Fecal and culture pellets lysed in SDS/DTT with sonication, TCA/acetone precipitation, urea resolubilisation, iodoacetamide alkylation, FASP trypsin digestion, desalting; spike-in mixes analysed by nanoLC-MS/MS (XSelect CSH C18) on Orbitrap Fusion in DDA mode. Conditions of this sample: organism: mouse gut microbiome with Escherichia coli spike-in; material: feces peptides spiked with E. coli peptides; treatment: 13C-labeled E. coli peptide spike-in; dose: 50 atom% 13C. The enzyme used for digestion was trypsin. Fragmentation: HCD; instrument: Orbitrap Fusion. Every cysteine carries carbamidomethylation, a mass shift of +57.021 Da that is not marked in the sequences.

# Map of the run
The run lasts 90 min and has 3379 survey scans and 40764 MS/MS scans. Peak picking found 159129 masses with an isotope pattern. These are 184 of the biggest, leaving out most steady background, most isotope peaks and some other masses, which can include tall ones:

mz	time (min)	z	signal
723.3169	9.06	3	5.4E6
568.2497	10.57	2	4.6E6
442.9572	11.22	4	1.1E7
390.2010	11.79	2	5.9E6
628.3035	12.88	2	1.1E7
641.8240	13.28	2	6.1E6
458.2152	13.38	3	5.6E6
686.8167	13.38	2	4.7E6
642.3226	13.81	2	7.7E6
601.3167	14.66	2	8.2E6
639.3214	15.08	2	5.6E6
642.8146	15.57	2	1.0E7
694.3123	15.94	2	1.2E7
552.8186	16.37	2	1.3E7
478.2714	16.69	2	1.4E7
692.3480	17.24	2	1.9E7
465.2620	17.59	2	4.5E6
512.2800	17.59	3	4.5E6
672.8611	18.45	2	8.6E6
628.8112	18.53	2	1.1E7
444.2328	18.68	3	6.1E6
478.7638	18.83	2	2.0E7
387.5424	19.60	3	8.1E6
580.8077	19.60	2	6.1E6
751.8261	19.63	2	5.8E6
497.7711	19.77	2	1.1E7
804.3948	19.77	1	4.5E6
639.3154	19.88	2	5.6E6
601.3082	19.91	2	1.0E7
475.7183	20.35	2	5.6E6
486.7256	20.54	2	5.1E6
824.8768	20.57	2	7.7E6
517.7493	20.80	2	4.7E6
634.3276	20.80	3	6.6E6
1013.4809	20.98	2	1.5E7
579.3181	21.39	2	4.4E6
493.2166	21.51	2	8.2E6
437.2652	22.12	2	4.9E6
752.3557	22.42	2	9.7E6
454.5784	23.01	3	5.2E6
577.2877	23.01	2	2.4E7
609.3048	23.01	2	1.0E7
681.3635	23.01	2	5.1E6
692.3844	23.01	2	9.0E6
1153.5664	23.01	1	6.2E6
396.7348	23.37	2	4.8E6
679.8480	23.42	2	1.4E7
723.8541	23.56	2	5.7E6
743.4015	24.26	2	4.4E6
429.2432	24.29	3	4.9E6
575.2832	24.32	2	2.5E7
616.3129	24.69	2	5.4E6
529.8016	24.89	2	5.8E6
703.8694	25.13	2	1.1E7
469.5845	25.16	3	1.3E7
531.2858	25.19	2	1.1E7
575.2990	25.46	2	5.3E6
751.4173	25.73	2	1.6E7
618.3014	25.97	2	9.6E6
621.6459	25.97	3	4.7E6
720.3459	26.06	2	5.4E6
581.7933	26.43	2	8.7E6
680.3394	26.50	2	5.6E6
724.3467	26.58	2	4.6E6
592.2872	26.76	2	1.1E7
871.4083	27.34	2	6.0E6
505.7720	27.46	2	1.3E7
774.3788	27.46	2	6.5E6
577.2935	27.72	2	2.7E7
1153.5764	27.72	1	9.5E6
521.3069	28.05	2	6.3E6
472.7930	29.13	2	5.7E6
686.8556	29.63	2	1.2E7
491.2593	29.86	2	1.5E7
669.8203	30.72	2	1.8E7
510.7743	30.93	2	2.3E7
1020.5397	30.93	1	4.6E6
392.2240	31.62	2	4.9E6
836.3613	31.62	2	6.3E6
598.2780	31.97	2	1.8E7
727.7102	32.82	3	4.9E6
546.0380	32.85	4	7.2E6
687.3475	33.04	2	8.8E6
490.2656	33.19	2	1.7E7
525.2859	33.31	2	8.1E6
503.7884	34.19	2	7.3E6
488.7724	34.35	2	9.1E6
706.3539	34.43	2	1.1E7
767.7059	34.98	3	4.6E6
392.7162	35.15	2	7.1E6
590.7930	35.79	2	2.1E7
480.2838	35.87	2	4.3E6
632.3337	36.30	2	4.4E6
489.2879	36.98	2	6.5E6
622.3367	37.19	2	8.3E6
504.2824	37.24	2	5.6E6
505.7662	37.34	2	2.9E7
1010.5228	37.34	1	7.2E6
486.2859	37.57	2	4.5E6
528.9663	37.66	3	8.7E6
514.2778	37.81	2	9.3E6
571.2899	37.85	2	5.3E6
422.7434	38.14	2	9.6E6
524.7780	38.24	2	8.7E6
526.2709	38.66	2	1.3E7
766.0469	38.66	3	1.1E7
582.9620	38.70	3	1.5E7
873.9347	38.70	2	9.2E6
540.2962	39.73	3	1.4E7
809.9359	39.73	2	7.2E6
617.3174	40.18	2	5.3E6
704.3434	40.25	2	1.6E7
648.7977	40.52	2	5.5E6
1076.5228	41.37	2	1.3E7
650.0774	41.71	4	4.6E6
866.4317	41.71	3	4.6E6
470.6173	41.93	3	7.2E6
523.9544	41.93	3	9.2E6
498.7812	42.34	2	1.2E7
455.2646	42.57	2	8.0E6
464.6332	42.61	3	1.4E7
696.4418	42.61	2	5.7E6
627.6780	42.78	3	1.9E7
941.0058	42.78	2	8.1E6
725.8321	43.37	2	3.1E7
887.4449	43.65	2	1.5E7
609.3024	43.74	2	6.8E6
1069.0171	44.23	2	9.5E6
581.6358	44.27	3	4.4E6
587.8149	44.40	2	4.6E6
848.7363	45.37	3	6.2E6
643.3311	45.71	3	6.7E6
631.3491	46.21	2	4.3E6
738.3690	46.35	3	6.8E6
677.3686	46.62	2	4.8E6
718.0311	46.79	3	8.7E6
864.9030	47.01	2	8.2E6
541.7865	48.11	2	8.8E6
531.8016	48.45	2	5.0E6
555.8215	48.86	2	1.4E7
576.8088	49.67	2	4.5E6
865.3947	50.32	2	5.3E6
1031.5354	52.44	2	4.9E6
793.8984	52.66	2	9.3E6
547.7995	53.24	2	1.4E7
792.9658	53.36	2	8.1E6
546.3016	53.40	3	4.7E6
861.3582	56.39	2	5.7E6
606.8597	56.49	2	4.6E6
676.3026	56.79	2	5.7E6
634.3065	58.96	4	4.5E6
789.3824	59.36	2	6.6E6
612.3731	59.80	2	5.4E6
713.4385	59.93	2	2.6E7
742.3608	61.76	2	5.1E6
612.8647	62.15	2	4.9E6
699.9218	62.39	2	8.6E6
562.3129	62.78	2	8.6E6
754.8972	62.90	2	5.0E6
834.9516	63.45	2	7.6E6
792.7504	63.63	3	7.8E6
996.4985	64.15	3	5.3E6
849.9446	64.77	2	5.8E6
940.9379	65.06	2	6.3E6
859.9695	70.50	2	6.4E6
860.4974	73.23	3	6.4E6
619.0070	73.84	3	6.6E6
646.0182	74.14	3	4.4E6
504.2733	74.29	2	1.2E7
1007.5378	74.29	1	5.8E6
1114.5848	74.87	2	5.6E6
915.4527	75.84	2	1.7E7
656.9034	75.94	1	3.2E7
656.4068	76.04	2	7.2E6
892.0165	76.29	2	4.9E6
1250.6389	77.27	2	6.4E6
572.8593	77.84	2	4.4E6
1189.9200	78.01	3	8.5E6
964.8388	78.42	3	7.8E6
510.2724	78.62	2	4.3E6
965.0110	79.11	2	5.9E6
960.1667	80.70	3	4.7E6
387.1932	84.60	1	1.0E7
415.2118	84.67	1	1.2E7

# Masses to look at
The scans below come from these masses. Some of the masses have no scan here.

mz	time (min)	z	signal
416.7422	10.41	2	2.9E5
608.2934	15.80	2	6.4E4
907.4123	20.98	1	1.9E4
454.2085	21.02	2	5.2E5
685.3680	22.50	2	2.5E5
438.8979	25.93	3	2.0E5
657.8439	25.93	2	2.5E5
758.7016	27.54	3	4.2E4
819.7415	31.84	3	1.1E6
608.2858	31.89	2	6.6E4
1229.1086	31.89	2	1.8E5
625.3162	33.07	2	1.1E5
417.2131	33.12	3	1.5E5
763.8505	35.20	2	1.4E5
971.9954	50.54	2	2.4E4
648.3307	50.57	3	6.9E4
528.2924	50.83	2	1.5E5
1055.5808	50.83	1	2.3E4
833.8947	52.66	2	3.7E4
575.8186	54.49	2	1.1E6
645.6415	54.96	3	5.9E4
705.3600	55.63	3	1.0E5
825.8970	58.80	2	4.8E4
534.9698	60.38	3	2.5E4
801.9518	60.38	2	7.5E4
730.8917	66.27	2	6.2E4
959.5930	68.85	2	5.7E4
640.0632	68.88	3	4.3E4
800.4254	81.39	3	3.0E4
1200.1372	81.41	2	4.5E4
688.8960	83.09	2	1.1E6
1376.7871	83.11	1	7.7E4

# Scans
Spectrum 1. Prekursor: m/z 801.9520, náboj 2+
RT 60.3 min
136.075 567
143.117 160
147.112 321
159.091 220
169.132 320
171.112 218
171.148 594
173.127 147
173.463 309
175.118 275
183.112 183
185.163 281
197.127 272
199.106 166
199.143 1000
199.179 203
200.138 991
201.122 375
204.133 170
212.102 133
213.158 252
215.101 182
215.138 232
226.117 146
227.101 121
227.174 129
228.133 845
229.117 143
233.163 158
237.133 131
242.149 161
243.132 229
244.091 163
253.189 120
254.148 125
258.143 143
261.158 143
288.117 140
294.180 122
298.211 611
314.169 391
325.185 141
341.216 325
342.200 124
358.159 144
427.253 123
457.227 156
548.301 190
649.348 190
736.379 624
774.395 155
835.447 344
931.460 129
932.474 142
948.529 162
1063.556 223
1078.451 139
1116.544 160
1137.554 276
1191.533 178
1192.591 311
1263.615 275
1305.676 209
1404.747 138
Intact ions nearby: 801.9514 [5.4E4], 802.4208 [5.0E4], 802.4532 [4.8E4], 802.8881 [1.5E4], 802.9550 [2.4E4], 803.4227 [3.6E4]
Peptide: VVVIEDLVSTGGSSLK (0.99)
Fragment ions: [(147.11, "y1"), (548.30, "y6"), (649.35, "y7"), (736.38, "y8"), (835.45, "y9"), (948.53, "y10"), (1063.56, "y11"), (1192.59, "y12"), (1305.68, "y13"), (1404.75, "y14"), (199.14, "b2"), (298.21, "b3"), (171.15, "a2"), (342.20, "internal-VIE"), (358.16, "internal-IED"), (457.23, "internal-VIED")]

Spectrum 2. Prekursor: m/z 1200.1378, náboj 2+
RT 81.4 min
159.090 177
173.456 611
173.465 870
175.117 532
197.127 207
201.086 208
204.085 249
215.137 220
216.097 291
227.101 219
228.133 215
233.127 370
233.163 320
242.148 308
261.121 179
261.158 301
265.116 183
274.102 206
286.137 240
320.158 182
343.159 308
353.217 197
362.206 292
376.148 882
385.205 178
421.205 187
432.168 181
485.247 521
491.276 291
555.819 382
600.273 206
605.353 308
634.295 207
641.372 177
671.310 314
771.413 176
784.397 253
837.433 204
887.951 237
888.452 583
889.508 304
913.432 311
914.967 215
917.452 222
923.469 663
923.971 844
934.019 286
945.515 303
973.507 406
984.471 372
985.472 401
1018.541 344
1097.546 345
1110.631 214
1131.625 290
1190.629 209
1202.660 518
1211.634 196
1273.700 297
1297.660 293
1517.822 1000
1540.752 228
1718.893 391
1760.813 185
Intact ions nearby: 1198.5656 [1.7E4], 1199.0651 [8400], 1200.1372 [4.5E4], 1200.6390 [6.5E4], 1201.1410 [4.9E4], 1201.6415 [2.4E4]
Peptide: LFTYGVSNPFAAIENLTATTLR (0.90)
Fragment ions: [(175.12, "y1"), (889.51, "y8"), (1018.54, "y9"), (1131.63, "y10"), (1202.66, "y11"), (1273.70, "y12"), (1517.82, "y14"), (1718.89, "y16"), (261.16, "b2"), (362.21, "b3"), (233.16, "a2"), (320.16, "internal-YGV"), (385.21, "internal-AAIE"), (421.21, "internal-TYGV")]

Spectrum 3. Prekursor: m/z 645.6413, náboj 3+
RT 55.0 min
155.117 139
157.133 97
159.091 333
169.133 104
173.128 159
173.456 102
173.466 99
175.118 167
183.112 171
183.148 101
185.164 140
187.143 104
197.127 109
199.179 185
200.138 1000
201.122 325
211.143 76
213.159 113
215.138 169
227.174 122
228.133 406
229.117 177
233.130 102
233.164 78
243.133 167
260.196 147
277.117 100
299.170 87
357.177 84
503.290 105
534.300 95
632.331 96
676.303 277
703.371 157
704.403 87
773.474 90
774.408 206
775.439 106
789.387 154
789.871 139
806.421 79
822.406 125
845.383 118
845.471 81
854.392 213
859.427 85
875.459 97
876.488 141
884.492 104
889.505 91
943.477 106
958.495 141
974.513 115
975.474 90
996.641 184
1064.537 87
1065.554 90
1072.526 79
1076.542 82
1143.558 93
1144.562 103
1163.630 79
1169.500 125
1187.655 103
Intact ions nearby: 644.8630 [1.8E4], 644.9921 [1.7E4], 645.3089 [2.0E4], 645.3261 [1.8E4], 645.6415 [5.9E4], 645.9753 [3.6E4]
Peptide: NIESANYAEHWCSLLK (0.99)
Fragment ions: [(260.20, "y2"), (187.14, "y3++"), (806.42, "y6"), (943.48, "y7"), (1072.53, "y8"), (1143.56, "y9"), (789.87, "y13++"), (854.39, "y14++"), (228.13, "b2"), (357.18, "b3"), (789.39, "y6-NH3"), (845.38, "b8-H2O"), (200.14, "a2"), (159.09, "imm. W"), (1144.56, "y9 isotope")]

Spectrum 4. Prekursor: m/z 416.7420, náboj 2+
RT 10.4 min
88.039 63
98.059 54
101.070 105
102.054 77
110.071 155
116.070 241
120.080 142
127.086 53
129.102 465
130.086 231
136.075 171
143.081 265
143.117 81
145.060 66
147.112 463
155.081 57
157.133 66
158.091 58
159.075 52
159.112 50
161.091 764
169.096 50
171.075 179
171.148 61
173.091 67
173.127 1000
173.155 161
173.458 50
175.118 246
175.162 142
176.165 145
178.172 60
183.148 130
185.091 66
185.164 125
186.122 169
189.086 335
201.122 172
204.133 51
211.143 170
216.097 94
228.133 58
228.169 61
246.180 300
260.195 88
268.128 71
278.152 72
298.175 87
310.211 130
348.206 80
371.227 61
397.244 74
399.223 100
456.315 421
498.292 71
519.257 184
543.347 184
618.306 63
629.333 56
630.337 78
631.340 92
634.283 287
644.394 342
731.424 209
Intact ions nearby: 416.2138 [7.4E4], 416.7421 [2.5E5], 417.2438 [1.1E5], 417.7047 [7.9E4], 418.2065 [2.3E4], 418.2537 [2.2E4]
Peptide: TSTSPIVK (0.95)
Fragment ions: [(147.11, "y1"), (246.18, "y2"), (456.32, "y4"), (543.35, "y5"), (644.39, "y6"), (731.42, "y7"), (189.09, "b2"), (129.10, "y1-H2O"), (130.09, "y1-NH3"), (228.17, "y2-H2O"), (171.08, "b2-H2O"), (161.09, "a2"), (298.18, "internal-SPI"), (310.21, "internal-PIV"), (397.24, "internal-SPIV"), (399.22, "internal-TSPI")]

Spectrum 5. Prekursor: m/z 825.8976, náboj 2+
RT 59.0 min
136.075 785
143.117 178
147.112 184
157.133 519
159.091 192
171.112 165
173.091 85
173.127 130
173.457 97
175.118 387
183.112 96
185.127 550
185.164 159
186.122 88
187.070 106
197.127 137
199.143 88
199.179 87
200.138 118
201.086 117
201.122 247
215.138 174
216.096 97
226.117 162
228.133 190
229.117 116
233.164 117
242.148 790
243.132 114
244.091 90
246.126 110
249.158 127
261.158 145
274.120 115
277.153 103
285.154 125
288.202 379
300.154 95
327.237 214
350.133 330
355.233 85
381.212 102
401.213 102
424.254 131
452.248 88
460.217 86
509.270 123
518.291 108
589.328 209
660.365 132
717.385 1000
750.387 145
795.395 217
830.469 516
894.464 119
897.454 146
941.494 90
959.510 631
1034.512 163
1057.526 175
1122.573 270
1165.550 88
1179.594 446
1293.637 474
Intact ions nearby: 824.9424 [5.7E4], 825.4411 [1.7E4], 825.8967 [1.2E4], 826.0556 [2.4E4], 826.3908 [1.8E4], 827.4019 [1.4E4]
Peptide: GEYMLYVGNSGVSFK (0.99)
Fragment ions: [(147.11, "y1"), (381.21, "y3"), (795.40, "y8"), (894.46, "y9"), (1057.53, "y10"), (187.07, "b2"), (350.13, "b3"), (277.15, "y2-NH3"), (136.08, "imm. Y")]

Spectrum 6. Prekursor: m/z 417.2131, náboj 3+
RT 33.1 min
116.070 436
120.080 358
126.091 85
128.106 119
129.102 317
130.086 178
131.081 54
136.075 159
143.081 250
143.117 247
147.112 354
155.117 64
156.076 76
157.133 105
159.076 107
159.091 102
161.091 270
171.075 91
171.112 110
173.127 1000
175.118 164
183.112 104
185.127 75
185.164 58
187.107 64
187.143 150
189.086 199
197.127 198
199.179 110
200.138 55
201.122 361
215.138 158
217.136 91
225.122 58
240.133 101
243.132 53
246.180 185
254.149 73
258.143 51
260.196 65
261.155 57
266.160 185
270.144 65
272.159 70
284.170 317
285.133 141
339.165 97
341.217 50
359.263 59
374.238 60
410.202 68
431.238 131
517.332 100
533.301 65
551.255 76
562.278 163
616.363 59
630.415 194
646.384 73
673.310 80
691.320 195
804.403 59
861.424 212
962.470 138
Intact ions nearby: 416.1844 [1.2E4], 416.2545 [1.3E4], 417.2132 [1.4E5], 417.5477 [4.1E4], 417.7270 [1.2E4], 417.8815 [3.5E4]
Peptide: STVTGLEMFHK (0.99)
Fragment ions: [(147.11, "y1"), (284.17, "y2"), (431.24, "y3"), (562.28, "y4"), (691.32, "y5"), (804.40, "y6"), (861.42, "y7"), (962.47, "y8"), (189.09, "b2"), (129.10, "y1-H2O"), (130.09, "y1-NH3"), (266.16, "y2-H2O"), (673.31, "y5-H2O"), (171.08, "b2-H2O"), (270.14, "b3-H2O"), (161.09, "a2"), (240.13, "internal-VTG-H2O"), (254.15, "internal-TGL-H2O"), (258.14, "internal-VTG"), (272.16, "internal-TGL"), (120.08, "imm. F")]

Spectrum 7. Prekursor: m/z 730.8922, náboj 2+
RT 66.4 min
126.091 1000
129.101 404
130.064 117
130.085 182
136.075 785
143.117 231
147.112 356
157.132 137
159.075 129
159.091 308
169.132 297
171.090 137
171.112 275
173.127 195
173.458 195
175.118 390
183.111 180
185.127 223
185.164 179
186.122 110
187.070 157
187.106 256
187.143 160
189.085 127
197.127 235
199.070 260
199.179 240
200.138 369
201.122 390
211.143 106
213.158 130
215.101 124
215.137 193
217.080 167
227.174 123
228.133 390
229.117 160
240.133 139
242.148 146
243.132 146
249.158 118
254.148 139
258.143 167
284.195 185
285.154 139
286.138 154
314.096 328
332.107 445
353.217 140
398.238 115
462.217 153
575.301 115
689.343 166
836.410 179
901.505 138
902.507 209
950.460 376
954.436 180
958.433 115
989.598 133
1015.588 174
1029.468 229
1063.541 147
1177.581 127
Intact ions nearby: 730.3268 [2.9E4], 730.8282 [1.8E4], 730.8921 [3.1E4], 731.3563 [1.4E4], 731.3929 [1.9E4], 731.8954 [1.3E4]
Peptide: LGLNLNFNLGEEK (0.99)
Fragment ions: [(147.11, "y1"), (462.22, "y4"), (575.30, "y5"), (689.34, "y6"), (836.41, "y7"), (950.46, "y8"), (1063.54, "y9"), (1177.58, "y10"), (171.11, "b2"), (284.20, "b3"), (398.24, "b4"), (129.10, "y1-H2O"), (130.09, "y1-NH3"), (258.14, "y2-H2O"), (143.12, "a2")]

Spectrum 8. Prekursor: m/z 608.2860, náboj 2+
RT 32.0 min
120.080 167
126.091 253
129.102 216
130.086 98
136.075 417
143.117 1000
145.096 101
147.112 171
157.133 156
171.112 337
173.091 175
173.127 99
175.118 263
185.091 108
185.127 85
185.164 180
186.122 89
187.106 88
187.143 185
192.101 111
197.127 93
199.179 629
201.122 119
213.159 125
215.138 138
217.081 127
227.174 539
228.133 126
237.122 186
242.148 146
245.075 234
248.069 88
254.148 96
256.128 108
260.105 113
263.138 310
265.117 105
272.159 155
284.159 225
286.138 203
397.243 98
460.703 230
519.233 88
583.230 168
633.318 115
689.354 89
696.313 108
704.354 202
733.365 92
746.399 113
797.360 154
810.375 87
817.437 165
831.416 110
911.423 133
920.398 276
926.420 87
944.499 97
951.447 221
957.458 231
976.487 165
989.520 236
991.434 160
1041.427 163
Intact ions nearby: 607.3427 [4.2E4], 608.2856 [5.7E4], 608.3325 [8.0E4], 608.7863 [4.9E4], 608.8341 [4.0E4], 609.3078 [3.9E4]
Peptide: YTDFENISAR (0.90)
Fragment ions: [(175.12, "y1"), (689.35, "y6"), (951.45, "y8"), (265.12, "b2"), (237.12, "a2"), (120.08, "imm. F"), (136.08, "imm. Y")]
Likely co-fragmented peptide: SPVILGVSEGAGK (2+), giving y1 147.11, b2 185.09, b3 284.16, b4 397.24, y8 704.35, y9 817.44

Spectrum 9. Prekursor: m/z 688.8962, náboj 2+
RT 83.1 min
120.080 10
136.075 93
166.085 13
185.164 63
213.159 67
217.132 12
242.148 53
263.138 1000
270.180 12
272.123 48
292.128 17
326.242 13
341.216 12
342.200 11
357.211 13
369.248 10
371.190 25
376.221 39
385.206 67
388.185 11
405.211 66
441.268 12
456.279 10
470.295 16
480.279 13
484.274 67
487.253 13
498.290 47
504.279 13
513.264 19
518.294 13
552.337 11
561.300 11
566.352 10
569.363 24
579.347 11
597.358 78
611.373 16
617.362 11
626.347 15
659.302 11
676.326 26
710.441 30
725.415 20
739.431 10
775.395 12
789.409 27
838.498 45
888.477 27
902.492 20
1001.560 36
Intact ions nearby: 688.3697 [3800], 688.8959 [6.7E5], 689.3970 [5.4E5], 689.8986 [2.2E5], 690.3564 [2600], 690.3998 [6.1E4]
Peptide: VLIDGVLQYLPF (0.99)
Fragment ions: [(166.09, "y1"), (263.14, "y2"), (376.22, "y3"), (213.16, "b2"), (326.24, "b3"), (441.27, "b4"), (498.29, "b5"), (597.36, "b6"), (710.44, "b7"), (838.50, "b8"), (1001.56, "b9"), (480.28, "b5-H2O"), (579.35, "b6-H2O"), (185.16, "a2"), (470.30, "a5"), (569.36, "a6"), (242.15, "internal-LQ"), (270.18, "internal-GVL"), (272.12, "internal-DGV"), (292.13, "internal-QY"), (341.22, "internal-VLQ"), (342.20, "internal-LID"), (385.21, "internal-IDGV"), (405.21, "internal-LQY"), (504.28, "internal-VLQY"), (518.29, "internal-LQYL"), (120.08, "imm. F"), (136.08, "imm. Y")]

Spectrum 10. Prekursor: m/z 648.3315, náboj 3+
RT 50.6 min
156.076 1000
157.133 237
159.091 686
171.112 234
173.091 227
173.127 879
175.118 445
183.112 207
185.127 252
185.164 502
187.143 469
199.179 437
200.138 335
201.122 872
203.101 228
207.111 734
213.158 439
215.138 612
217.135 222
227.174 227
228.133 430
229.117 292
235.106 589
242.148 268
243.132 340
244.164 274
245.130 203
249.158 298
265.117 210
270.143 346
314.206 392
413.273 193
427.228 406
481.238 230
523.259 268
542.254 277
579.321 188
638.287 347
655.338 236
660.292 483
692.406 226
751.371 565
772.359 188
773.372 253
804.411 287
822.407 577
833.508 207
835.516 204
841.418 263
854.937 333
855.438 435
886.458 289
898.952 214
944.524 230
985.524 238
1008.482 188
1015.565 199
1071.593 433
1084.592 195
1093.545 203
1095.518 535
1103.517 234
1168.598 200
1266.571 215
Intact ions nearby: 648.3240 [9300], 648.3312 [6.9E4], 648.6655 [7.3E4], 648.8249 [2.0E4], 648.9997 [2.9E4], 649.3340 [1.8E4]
Peptide: FSTGGTNRPAIWIDTGIH (0.90)
Fragment ions: [(156.08, "y1"), (427.23, "y4"), (542.25, "y5"), (655.34, "y6"), (841.42, "y7"), (804.41, "y15++"), (854.94, "y16++"), (235.11, "b2"), (207.11, "a2"), (159.09, "imm. W"), (855.44, "y16++ isotope")]

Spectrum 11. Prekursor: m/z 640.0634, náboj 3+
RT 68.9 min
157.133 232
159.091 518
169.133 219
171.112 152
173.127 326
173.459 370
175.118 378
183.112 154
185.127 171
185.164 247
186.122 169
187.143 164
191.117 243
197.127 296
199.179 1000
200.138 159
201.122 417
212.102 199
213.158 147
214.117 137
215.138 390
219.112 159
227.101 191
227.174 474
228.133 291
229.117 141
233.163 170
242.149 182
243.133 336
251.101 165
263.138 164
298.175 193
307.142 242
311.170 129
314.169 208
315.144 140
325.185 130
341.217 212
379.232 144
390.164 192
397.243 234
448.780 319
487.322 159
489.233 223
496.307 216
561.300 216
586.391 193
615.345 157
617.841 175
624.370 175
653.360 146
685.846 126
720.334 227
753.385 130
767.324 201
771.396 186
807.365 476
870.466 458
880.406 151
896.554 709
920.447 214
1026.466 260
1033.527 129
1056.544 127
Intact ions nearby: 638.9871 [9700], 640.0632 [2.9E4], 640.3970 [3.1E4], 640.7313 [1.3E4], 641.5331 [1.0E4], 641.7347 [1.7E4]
Peptide: LIPVTVVQATPNVVLQVK (0.60); else other (0.40)
Fragment ions: [(487.32, "y4"), (586.39, "y5"), (896.55, "y8"), (448.78, "y8++"), (227.17, "b2"), (199.18, "a2")]

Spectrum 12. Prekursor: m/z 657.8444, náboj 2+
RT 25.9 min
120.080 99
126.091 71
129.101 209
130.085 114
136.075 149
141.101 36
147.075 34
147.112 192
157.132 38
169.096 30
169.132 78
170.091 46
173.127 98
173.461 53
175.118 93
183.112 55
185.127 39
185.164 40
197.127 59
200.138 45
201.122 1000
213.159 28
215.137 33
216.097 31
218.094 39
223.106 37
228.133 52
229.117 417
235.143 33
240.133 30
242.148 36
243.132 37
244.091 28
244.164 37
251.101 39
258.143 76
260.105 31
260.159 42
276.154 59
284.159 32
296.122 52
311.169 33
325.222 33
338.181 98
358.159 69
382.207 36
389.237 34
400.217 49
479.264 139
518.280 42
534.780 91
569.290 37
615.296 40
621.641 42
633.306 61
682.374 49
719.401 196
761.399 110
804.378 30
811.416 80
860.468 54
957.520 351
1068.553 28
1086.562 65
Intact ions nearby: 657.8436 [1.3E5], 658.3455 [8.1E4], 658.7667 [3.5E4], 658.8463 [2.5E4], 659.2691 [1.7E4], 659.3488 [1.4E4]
Peptide: DIEPVKDELEK (0.99)
Fragment ions: [(147.11, "y1"), (276.15, "y2"), (389.24, "y3"), (518.28, "y4"), (633.31, "y5"), (761.40, "y6"), (860.47, "y7"), (957.52, "y8"), (479.26, "y8++"), (1086.56, "y9"), (229.12, "b2"), (358.16, "b3"), (682.37, "b6"), (129.10, "y1-H2O"), (130.09, "y1-NH3"), (258.14, "y2-H2O"), (615.30, "y5-H2O"), (1068.55, "y9-H2O"), (534.78, "y9-H2O++"), (201.12, "a2"), (169.13, "internal-PV-CO"), (197.13, "internal-PV"), (215.14, "internal-IE-CO"), (243.13, "internal-IE"), (325.22, "internal-PVK"), (569.29, "internal-PVKDE")]

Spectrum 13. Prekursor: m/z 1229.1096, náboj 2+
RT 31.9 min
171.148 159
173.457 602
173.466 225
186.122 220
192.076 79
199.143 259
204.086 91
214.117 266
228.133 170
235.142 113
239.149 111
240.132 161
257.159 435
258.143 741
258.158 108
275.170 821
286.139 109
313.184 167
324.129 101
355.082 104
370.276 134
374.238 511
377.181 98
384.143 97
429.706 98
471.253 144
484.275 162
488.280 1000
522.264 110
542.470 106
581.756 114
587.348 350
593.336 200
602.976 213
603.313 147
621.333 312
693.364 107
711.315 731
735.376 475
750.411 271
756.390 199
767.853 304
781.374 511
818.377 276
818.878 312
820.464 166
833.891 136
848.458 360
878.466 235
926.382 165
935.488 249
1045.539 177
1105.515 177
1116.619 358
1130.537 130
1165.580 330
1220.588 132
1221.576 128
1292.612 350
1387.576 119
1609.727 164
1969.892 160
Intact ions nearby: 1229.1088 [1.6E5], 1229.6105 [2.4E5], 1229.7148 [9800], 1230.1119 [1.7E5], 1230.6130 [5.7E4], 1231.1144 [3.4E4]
Peptide: VVVGEHNLSQNDGTEQYVNVQK (0.99)
Fragment ions: [(275.17, "y2"), (374.24, "y3"), (488.28, "y4"), (587.35, "y5"), (750.41, "y6"), (878.47, "y7"), (1165.58, "y10"), (1609.73, "y14"), (199.14, "b2"), (484.28, "b5"), (621.33, "b6"), (735.38, "b7"), (848.46, "b8"), (935.49, "b9"), (1292.61, "b12"), (257.16, "y2-H2O"), (258.14, "y2-NH3"), (471.25, "y4-NH3"), (1045.54, "b10-H2O"), (171.15, "a2"), (593.34, "a6"), (820.46, "a8"), (1220.59, "parent-NH3++"), (186.12, "internal-VN-CO"), (214.12, "internal-VN"), (228.13, "internal-NL"), (286.14, "internal-VGE"), (313.18, "internal-VNV"), (324.13, "internal-GEH"), (377.18, "internal-YVN")]

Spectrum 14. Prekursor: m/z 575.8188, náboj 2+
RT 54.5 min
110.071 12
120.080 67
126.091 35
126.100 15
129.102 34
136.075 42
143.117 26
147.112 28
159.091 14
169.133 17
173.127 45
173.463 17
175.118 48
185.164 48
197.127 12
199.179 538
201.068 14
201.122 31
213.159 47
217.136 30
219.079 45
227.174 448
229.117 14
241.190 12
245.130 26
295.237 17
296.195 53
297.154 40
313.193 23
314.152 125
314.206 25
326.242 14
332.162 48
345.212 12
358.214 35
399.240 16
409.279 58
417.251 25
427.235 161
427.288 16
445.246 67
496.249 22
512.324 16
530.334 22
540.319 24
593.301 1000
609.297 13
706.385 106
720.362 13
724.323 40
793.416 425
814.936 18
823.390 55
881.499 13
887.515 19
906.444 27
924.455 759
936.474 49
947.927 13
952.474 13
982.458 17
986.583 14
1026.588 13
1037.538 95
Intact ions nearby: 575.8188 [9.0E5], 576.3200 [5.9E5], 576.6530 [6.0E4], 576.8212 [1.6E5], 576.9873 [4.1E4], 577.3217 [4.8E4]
Peptide: ILMSIPSSFR (0.99)
Fragment ions: [(175.12, "y1"), (496.25, "y4"), (593.30, "y5"), (297.15, "y5++"), (706.39, "y6"), (793.42, "y7"), (924.46, "y8"), (1037.54, "y9"), (227.17, "b2"), (358.21, "b3"), (445.25, "b4"), (906.44, "y8-H2O"), (427.24, "b4-H2O"), (540.32, "b5-H2O"), (199.18, "a2"), (417.25, "a4"), (173.13, "internal-SI-CO"), (201.07, "internal-MS-H2O"), (201.12, "internal-SI"), (217.14, "internal-LM-CO"), (219.08, "internal-MS"), (245.13, "internal-LM"), (314.15, "internal-LMS-H2O"), (332.16, "internal-LMS"), (120.08, "imm. F")]

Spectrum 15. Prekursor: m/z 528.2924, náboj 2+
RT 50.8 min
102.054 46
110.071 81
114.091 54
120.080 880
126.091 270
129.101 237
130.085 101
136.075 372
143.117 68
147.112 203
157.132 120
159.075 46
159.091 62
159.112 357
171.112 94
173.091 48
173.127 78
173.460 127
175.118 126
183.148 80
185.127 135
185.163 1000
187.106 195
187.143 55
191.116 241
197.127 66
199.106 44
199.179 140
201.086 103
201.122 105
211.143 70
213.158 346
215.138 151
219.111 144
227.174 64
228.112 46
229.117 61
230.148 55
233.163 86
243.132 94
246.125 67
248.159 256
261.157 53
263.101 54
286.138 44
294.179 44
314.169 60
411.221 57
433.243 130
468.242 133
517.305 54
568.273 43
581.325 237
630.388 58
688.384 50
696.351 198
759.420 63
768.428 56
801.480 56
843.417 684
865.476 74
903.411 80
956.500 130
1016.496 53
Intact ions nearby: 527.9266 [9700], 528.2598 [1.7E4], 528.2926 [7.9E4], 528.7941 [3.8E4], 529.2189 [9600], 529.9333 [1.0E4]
Peptide: VLFDLGYTK (0.99)
Fragment ions: [(147.11, "y1"), (248.16, "y2"), (411.22, "y3"), (468.24, "y4"), (581.33, "y5"), (696.35, "y6"), (843.42, "y7"), (956.50, "y8"), (213.16, "b2"), (129.10, "y1-H2O"), (130.09, "y1-NH3"), (230.15, "y2-H2O"), (185.16, "a2"), (143.12, "internal-LG-CO"), (171.11, "internal-LG"), (201.12, "internal-DL-CO"), (229.12, "internal-DL"), (233.16, "internal-LF-CO"), (261.16, "internal-LF"), (263.10, "internal-FD"), (286.14, "internal-DLG"), (120.08, "imm. F"), (136.08, "imm. Y")]

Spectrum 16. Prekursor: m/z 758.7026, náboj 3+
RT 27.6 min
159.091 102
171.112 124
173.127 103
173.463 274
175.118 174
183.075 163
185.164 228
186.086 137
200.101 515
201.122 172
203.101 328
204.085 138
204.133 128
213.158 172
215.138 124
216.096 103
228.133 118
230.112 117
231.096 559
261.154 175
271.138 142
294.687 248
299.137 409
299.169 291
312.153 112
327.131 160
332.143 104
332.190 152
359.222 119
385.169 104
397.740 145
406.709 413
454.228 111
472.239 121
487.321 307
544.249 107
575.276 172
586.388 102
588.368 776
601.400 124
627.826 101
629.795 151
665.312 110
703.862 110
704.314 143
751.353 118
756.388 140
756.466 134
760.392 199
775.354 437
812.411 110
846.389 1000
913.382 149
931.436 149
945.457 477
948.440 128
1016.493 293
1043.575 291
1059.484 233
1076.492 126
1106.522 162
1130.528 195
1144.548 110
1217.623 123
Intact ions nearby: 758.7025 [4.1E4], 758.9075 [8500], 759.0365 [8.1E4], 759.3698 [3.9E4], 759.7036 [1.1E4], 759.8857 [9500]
Peptide: no peptide assigned

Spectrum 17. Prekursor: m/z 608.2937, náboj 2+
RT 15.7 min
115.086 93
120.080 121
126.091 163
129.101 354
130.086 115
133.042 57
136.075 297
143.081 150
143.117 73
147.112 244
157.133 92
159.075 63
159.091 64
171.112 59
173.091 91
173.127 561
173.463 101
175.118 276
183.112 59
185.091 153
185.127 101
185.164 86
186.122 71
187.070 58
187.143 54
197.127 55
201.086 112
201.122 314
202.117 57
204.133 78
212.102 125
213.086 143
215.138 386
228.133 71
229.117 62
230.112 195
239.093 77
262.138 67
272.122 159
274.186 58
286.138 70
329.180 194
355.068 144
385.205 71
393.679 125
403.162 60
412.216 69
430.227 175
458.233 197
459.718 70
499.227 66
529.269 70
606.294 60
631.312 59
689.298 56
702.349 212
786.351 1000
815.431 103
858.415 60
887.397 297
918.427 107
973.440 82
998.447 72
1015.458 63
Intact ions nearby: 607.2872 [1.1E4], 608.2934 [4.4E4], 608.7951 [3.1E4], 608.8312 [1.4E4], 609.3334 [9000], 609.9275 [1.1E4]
Peptide: SLQTPCAPADR (0.99)
Fragment ions: [(175.12, "y1"), (458.23, "y4"), (529.27, "y5"), (689.30, "y6"), (786.35, "y7"), (393.68, "y7++"), (887.40, "y8"), (1015.46, "y9"), (201.12, "b2"), (329.18, "b3"), (430.23, "b4"), (499.23, "y9-H2O++"), (183.11, "b2-H2O"), (412.22, "b4-H2O"), (173.13, "a2"), (133.04, "imm. C(cam)")]

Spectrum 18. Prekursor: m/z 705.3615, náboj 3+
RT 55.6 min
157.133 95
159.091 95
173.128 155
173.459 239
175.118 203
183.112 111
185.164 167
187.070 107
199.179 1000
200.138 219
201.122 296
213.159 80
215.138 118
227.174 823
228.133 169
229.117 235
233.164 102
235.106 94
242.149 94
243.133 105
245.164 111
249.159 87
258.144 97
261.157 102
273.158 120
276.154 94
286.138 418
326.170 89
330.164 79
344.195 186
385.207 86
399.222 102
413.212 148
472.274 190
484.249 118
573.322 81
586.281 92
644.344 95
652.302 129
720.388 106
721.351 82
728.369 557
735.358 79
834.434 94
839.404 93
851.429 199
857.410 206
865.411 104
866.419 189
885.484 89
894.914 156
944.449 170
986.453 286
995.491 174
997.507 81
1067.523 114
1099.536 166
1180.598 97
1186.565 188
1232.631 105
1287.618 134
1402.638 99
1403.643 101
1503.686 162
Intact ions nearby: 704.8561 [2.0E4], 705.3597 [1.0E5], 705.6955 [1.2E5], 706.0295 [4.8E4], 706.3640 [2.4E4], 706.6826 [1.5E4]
Peptide: ILVGEVTDTSLEEPFAHEK (0.99)
Fragment ions: [(276.15, "y2"), (413.21, "y3"), (484.25, "y4"), (728.37, "y6"), (857.41, "y7"), (986.45, "y8"), (1099.54, "y9"), (1186.57, "y10"), (1287.62, "y11"), (1402.64, "y12"), (1503.69, "y13"), (894.91, "y16++"), (944.45, "y17++"), (227.17, "b2"), (258.14, "y2-H2O"), (839.40, "y7-H2O"), (997.51, "b10-H2O"), (199.18, "a2"), (173.13, "internal-VT-CO"), (183.11, "internal-VT-H2O"), (185.16, "internal-LV-CO"), (187.07, "internal-GE"), (201.12, "internal-VT"), (213.16, "internal-LV"), (215.14, "internal-LE-CO"), (229.12, "internal-EV"), (243.13, "internal-LE"), (286.14, "internal-VGE"), (330.16, "internal-EVT"), (385.21, "internal-VGEV"), (399.22, "internal-LVGE"), (1403.64, "y12 isotope")]

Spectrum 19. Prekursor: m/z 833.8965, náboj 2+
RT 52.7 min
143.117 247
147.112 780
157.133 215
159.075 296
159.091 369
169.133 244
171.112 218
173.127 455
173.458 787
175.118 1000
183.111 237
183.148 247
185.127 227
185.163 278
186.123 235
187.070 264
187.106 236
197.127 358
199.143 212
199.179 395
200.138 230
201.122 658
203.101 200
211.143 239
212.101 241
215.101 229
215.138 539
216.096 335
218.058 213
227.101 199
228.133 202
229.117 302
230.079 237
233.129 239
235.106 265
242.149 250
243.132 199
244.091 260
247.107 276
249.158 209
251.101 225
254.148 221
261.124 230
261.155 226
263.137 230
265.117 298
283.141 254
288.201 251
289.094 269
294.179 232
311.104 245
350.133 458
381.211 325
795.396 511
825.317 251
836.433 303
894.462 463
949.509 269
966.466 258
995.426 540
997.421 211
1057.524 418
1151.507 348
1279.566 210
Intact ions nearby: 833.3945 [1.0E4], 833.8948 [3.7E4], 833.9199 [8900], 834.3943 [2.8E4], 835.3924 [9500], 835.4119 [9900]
Against scan 5, this peptide measures about 16.00 Da heavier. The peaks in common include that scan's b2, b3, y1, y3, y8, y9 and y10.
Peptide: GEYM(ox)LYVGNSGVSFK (0.99)
Fragment ions: [(147.11, "y1"), (294.18, "y2"), (381.21, "y3"), (795.40, "y8"), (894.46, "y9"), (1057.52, "y10"), (187.07, "b2"), (350.13, "b3"), (159.08, "a2")]

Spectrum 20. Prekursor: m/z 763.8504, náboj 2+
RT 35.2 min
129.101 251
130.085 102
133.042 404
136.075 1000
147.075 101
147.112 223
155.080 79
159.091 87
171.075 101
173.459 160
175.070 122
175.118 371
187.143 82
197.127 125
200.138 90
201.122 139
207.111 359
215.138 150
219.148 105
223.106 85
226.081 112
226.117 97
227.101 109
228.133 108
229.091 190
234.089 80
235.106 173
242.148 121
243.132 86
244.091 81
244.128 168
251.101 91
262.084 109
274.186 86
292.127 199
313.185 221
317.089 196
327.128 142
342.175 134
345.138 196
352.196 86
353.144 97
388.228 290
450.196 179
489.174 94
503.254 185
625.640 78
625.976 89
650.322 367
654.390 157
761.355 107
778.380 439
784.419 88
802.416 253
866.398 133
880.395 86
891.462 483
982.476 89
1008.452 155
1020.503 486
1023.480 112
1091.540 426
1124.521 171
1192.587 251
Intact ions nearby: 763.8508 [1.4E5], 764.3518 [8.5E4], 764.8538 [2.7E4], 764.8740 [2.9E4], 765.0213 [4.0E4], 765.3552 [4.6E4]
Peptide: SSCTAELQFDNVR (0.99)
Fragment ions: [(175.12, "y1"), (274.19, "y2"), (388.23, "y3"), (503.25, "y4"), (650.32, "y5"), (778.38, "y6"), (891.46, "y7"), (1020.50, "y8"), (1091.54, "y9"), (1192.59, "y10"), (175.07, "b2"), (761.36, "y6-NH3"), (317.09, "b3-H2O"), (489.17, "b5-H2O"), (147.08, "a2"), (133.04, "imm. C(cam)")]

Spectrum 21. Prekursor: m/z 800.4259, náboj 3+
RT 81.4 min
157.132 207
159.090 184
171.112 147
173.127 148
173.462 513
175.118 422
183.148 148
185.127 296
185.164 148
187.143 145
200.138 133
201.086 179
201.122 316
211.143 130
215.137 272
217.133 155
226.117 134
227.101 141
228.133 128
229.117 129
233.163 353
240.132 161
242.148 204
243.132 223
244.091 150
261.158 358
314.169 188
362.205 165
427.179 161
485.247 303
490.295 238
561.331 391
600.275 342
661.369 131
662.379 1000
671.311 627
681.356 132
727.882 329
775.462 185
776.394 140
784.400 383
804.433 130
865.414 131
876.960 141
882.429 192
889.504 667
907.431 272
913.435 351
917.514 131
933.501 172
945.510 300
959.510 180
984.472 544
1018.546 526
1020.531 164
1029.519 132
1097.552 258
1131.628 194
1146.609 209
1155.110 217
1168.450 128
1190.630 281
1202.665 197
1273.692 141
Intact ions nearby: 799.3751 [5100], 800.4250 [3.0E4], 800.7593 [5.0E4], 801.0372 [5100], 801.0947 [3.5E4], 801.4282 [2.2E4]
The same neutral mass as scan 2, at another charge and at about the same time. Recurring here: that scan's b2, b3, y1, y8, y9, y10, y11 and y12.
Peptide: LFTYGVSNPFAAIENLTATTLR (0.99)
Fragment ions: [(175.12, "y1"), (490.30, "y4"), (561.33, "y5"), (662.38, "y6"), (775.46, "y7"), (889.50, "y8"), (1018.55, "y9"), (1131.63, "y10"), (1202.67, "y11"), (1273.69, "y12"), (261.16, "b2"), (362.21, "b3"), (681.36, "b6"), (882.43, "b8"), (233.16, "a2"), (314.17, "internal-AIE")]

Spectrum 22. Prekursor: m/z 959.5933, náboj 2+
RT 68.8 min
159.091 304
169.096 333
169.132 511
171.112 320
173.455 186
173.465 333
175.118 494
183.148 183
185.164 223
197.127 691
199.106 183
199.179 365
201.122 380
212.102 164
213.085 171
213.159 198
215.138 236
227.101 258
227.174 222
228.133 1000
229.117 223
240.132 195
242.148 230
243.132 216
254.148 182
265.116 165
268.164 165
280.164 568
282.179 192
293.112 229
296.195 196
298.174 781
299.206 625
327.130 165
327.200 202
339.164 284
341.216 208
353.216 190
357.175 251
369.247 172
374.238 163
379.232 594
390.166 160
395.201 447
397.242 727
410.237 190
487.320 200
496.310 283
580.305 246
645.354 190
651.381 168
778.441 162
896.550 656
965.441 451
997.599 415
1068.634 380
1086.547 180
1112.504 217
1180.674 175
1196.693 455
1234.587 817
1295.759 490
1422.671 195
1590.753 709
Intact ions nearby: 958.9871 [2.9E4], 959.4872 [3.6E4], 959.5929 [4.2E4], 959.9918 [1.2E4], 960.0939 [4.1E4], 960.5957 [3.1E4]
Peptide: LIPVTVVQATPNVVLQVK (0.90)
Fragment ions: [(374.24, "y3"), (487.32, "y4"), (896.55, "y8"), (997.60, "y9"), (1068.63, "y10"), (1196.69, "y11"), (1295.76, "y12"), (227.17, "b2"), (199.18, "a2")]

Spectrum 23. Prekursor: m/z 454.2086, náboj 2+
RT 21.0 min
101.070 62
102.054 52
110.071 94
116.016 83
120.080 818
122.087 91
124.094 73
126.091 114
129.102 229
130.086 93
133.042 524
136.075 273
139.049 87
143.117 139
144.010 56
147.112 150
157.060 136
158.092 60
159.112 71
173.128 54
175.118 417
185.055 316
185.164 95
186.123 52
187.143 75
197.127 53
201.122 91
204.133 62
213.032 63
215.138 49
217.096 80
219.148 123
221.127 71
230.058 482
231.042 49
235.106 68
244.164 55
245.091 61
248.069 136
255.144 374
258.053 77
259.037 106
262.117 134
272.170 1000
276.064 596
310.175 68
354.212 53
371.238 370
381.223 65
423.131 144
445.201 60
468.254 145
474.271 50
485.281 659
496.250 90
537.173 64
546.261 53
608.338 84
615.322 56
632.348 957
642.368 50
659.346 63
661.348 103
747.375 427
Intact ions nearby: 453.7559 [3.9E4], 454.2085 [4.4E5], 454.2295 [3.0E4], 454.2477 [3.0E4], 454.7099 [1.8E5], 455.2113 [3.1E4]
Peptide: CDFNVPR (0.99)
Fragment ions: [(175.12, "y1"), (272.17, "y2"), (371.24, "y3"), (485.28, "y4"), (632.35, "y5"), (747.38, "y6"), (276.06, "b2"), (423.13, "b3"), (537.17, "b4"), (158.09, "y1-NH3"), (255.14, "y2-NH3"), (354.21, "y3-NH3"), (468.25, "y4-NH3"), (615.32, "y5-NH3"), (258.05, "b2-H2O"), (133.04, "a1"), (248.07, "a2"), (445.20, "parent-H2O++"), (197.13, "internal-VP"), (262.12, "internal-FN"), (120.08, "imm. F")]

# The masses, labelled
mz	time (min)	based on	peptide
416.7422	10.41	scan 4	TSTSPIVK
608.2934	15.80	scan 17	SLQTPCAPADR
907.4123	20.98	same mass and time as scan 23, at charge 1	CDFNVPR
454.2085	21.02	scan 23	CDFNVPR
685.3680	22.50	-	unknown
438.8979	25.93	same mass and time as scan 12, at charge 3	DIEPVKDELEK
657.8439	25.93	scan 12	DIEPVKDELEK
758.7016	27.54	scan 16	unknown
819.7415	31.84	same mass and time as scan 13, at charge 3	VVVGEHNLSQNDGTEQYVNVQK
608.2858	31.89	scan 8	YTDFENISAR
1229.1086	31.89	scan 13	VVVGEHNLSQNDGTEQYVNVQK
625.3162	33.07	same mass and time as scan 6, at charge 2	STVTGLEMFHK
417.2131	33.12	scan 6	STVTGLEMFHK
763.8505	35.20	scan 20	SSCTAELQFDNVR
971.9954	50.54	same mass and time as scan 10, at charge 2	FSTGGTNRPAIWIDTGIH
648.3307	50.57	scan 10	FSTGGTNRPAIWIDTGIH
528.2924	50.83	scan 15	VLFDLGYTK
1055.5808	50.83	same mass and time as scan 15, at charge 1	VLFDLGYTK
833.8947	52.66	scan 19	GEYM(ox)LYVGNSGVSFK
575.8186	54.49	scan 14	ILMSIPSSFR
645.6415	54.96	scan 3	NIESANYAEHWCSLLK
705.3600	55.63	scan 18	ILVGEVTDTSLEEPFAHEK
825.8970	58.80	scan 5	GEYMLYVGNSGVSFK
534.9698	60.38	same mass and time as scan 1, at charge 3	VVVIEDLVSTGGSSLK
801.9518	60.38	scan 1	VVVIEDLVSTGGSSLK
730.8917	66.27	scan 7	LGLNLNFNLGEEK
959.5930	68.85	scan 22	LIPVTVVQATPNVVLQVK
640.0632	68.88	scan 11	LIPVTVVQATPNVVLQVK (uncertain)
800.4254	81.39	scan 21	LFTYGVSNPFAAIENLTATTLR
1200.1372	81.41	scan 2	LFTYGVSNPFAAIENLTATTLR
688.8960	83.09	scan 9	VLIDGVLQYLPF
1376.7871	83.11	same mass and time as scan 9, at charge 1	VLIDGVLQYLPF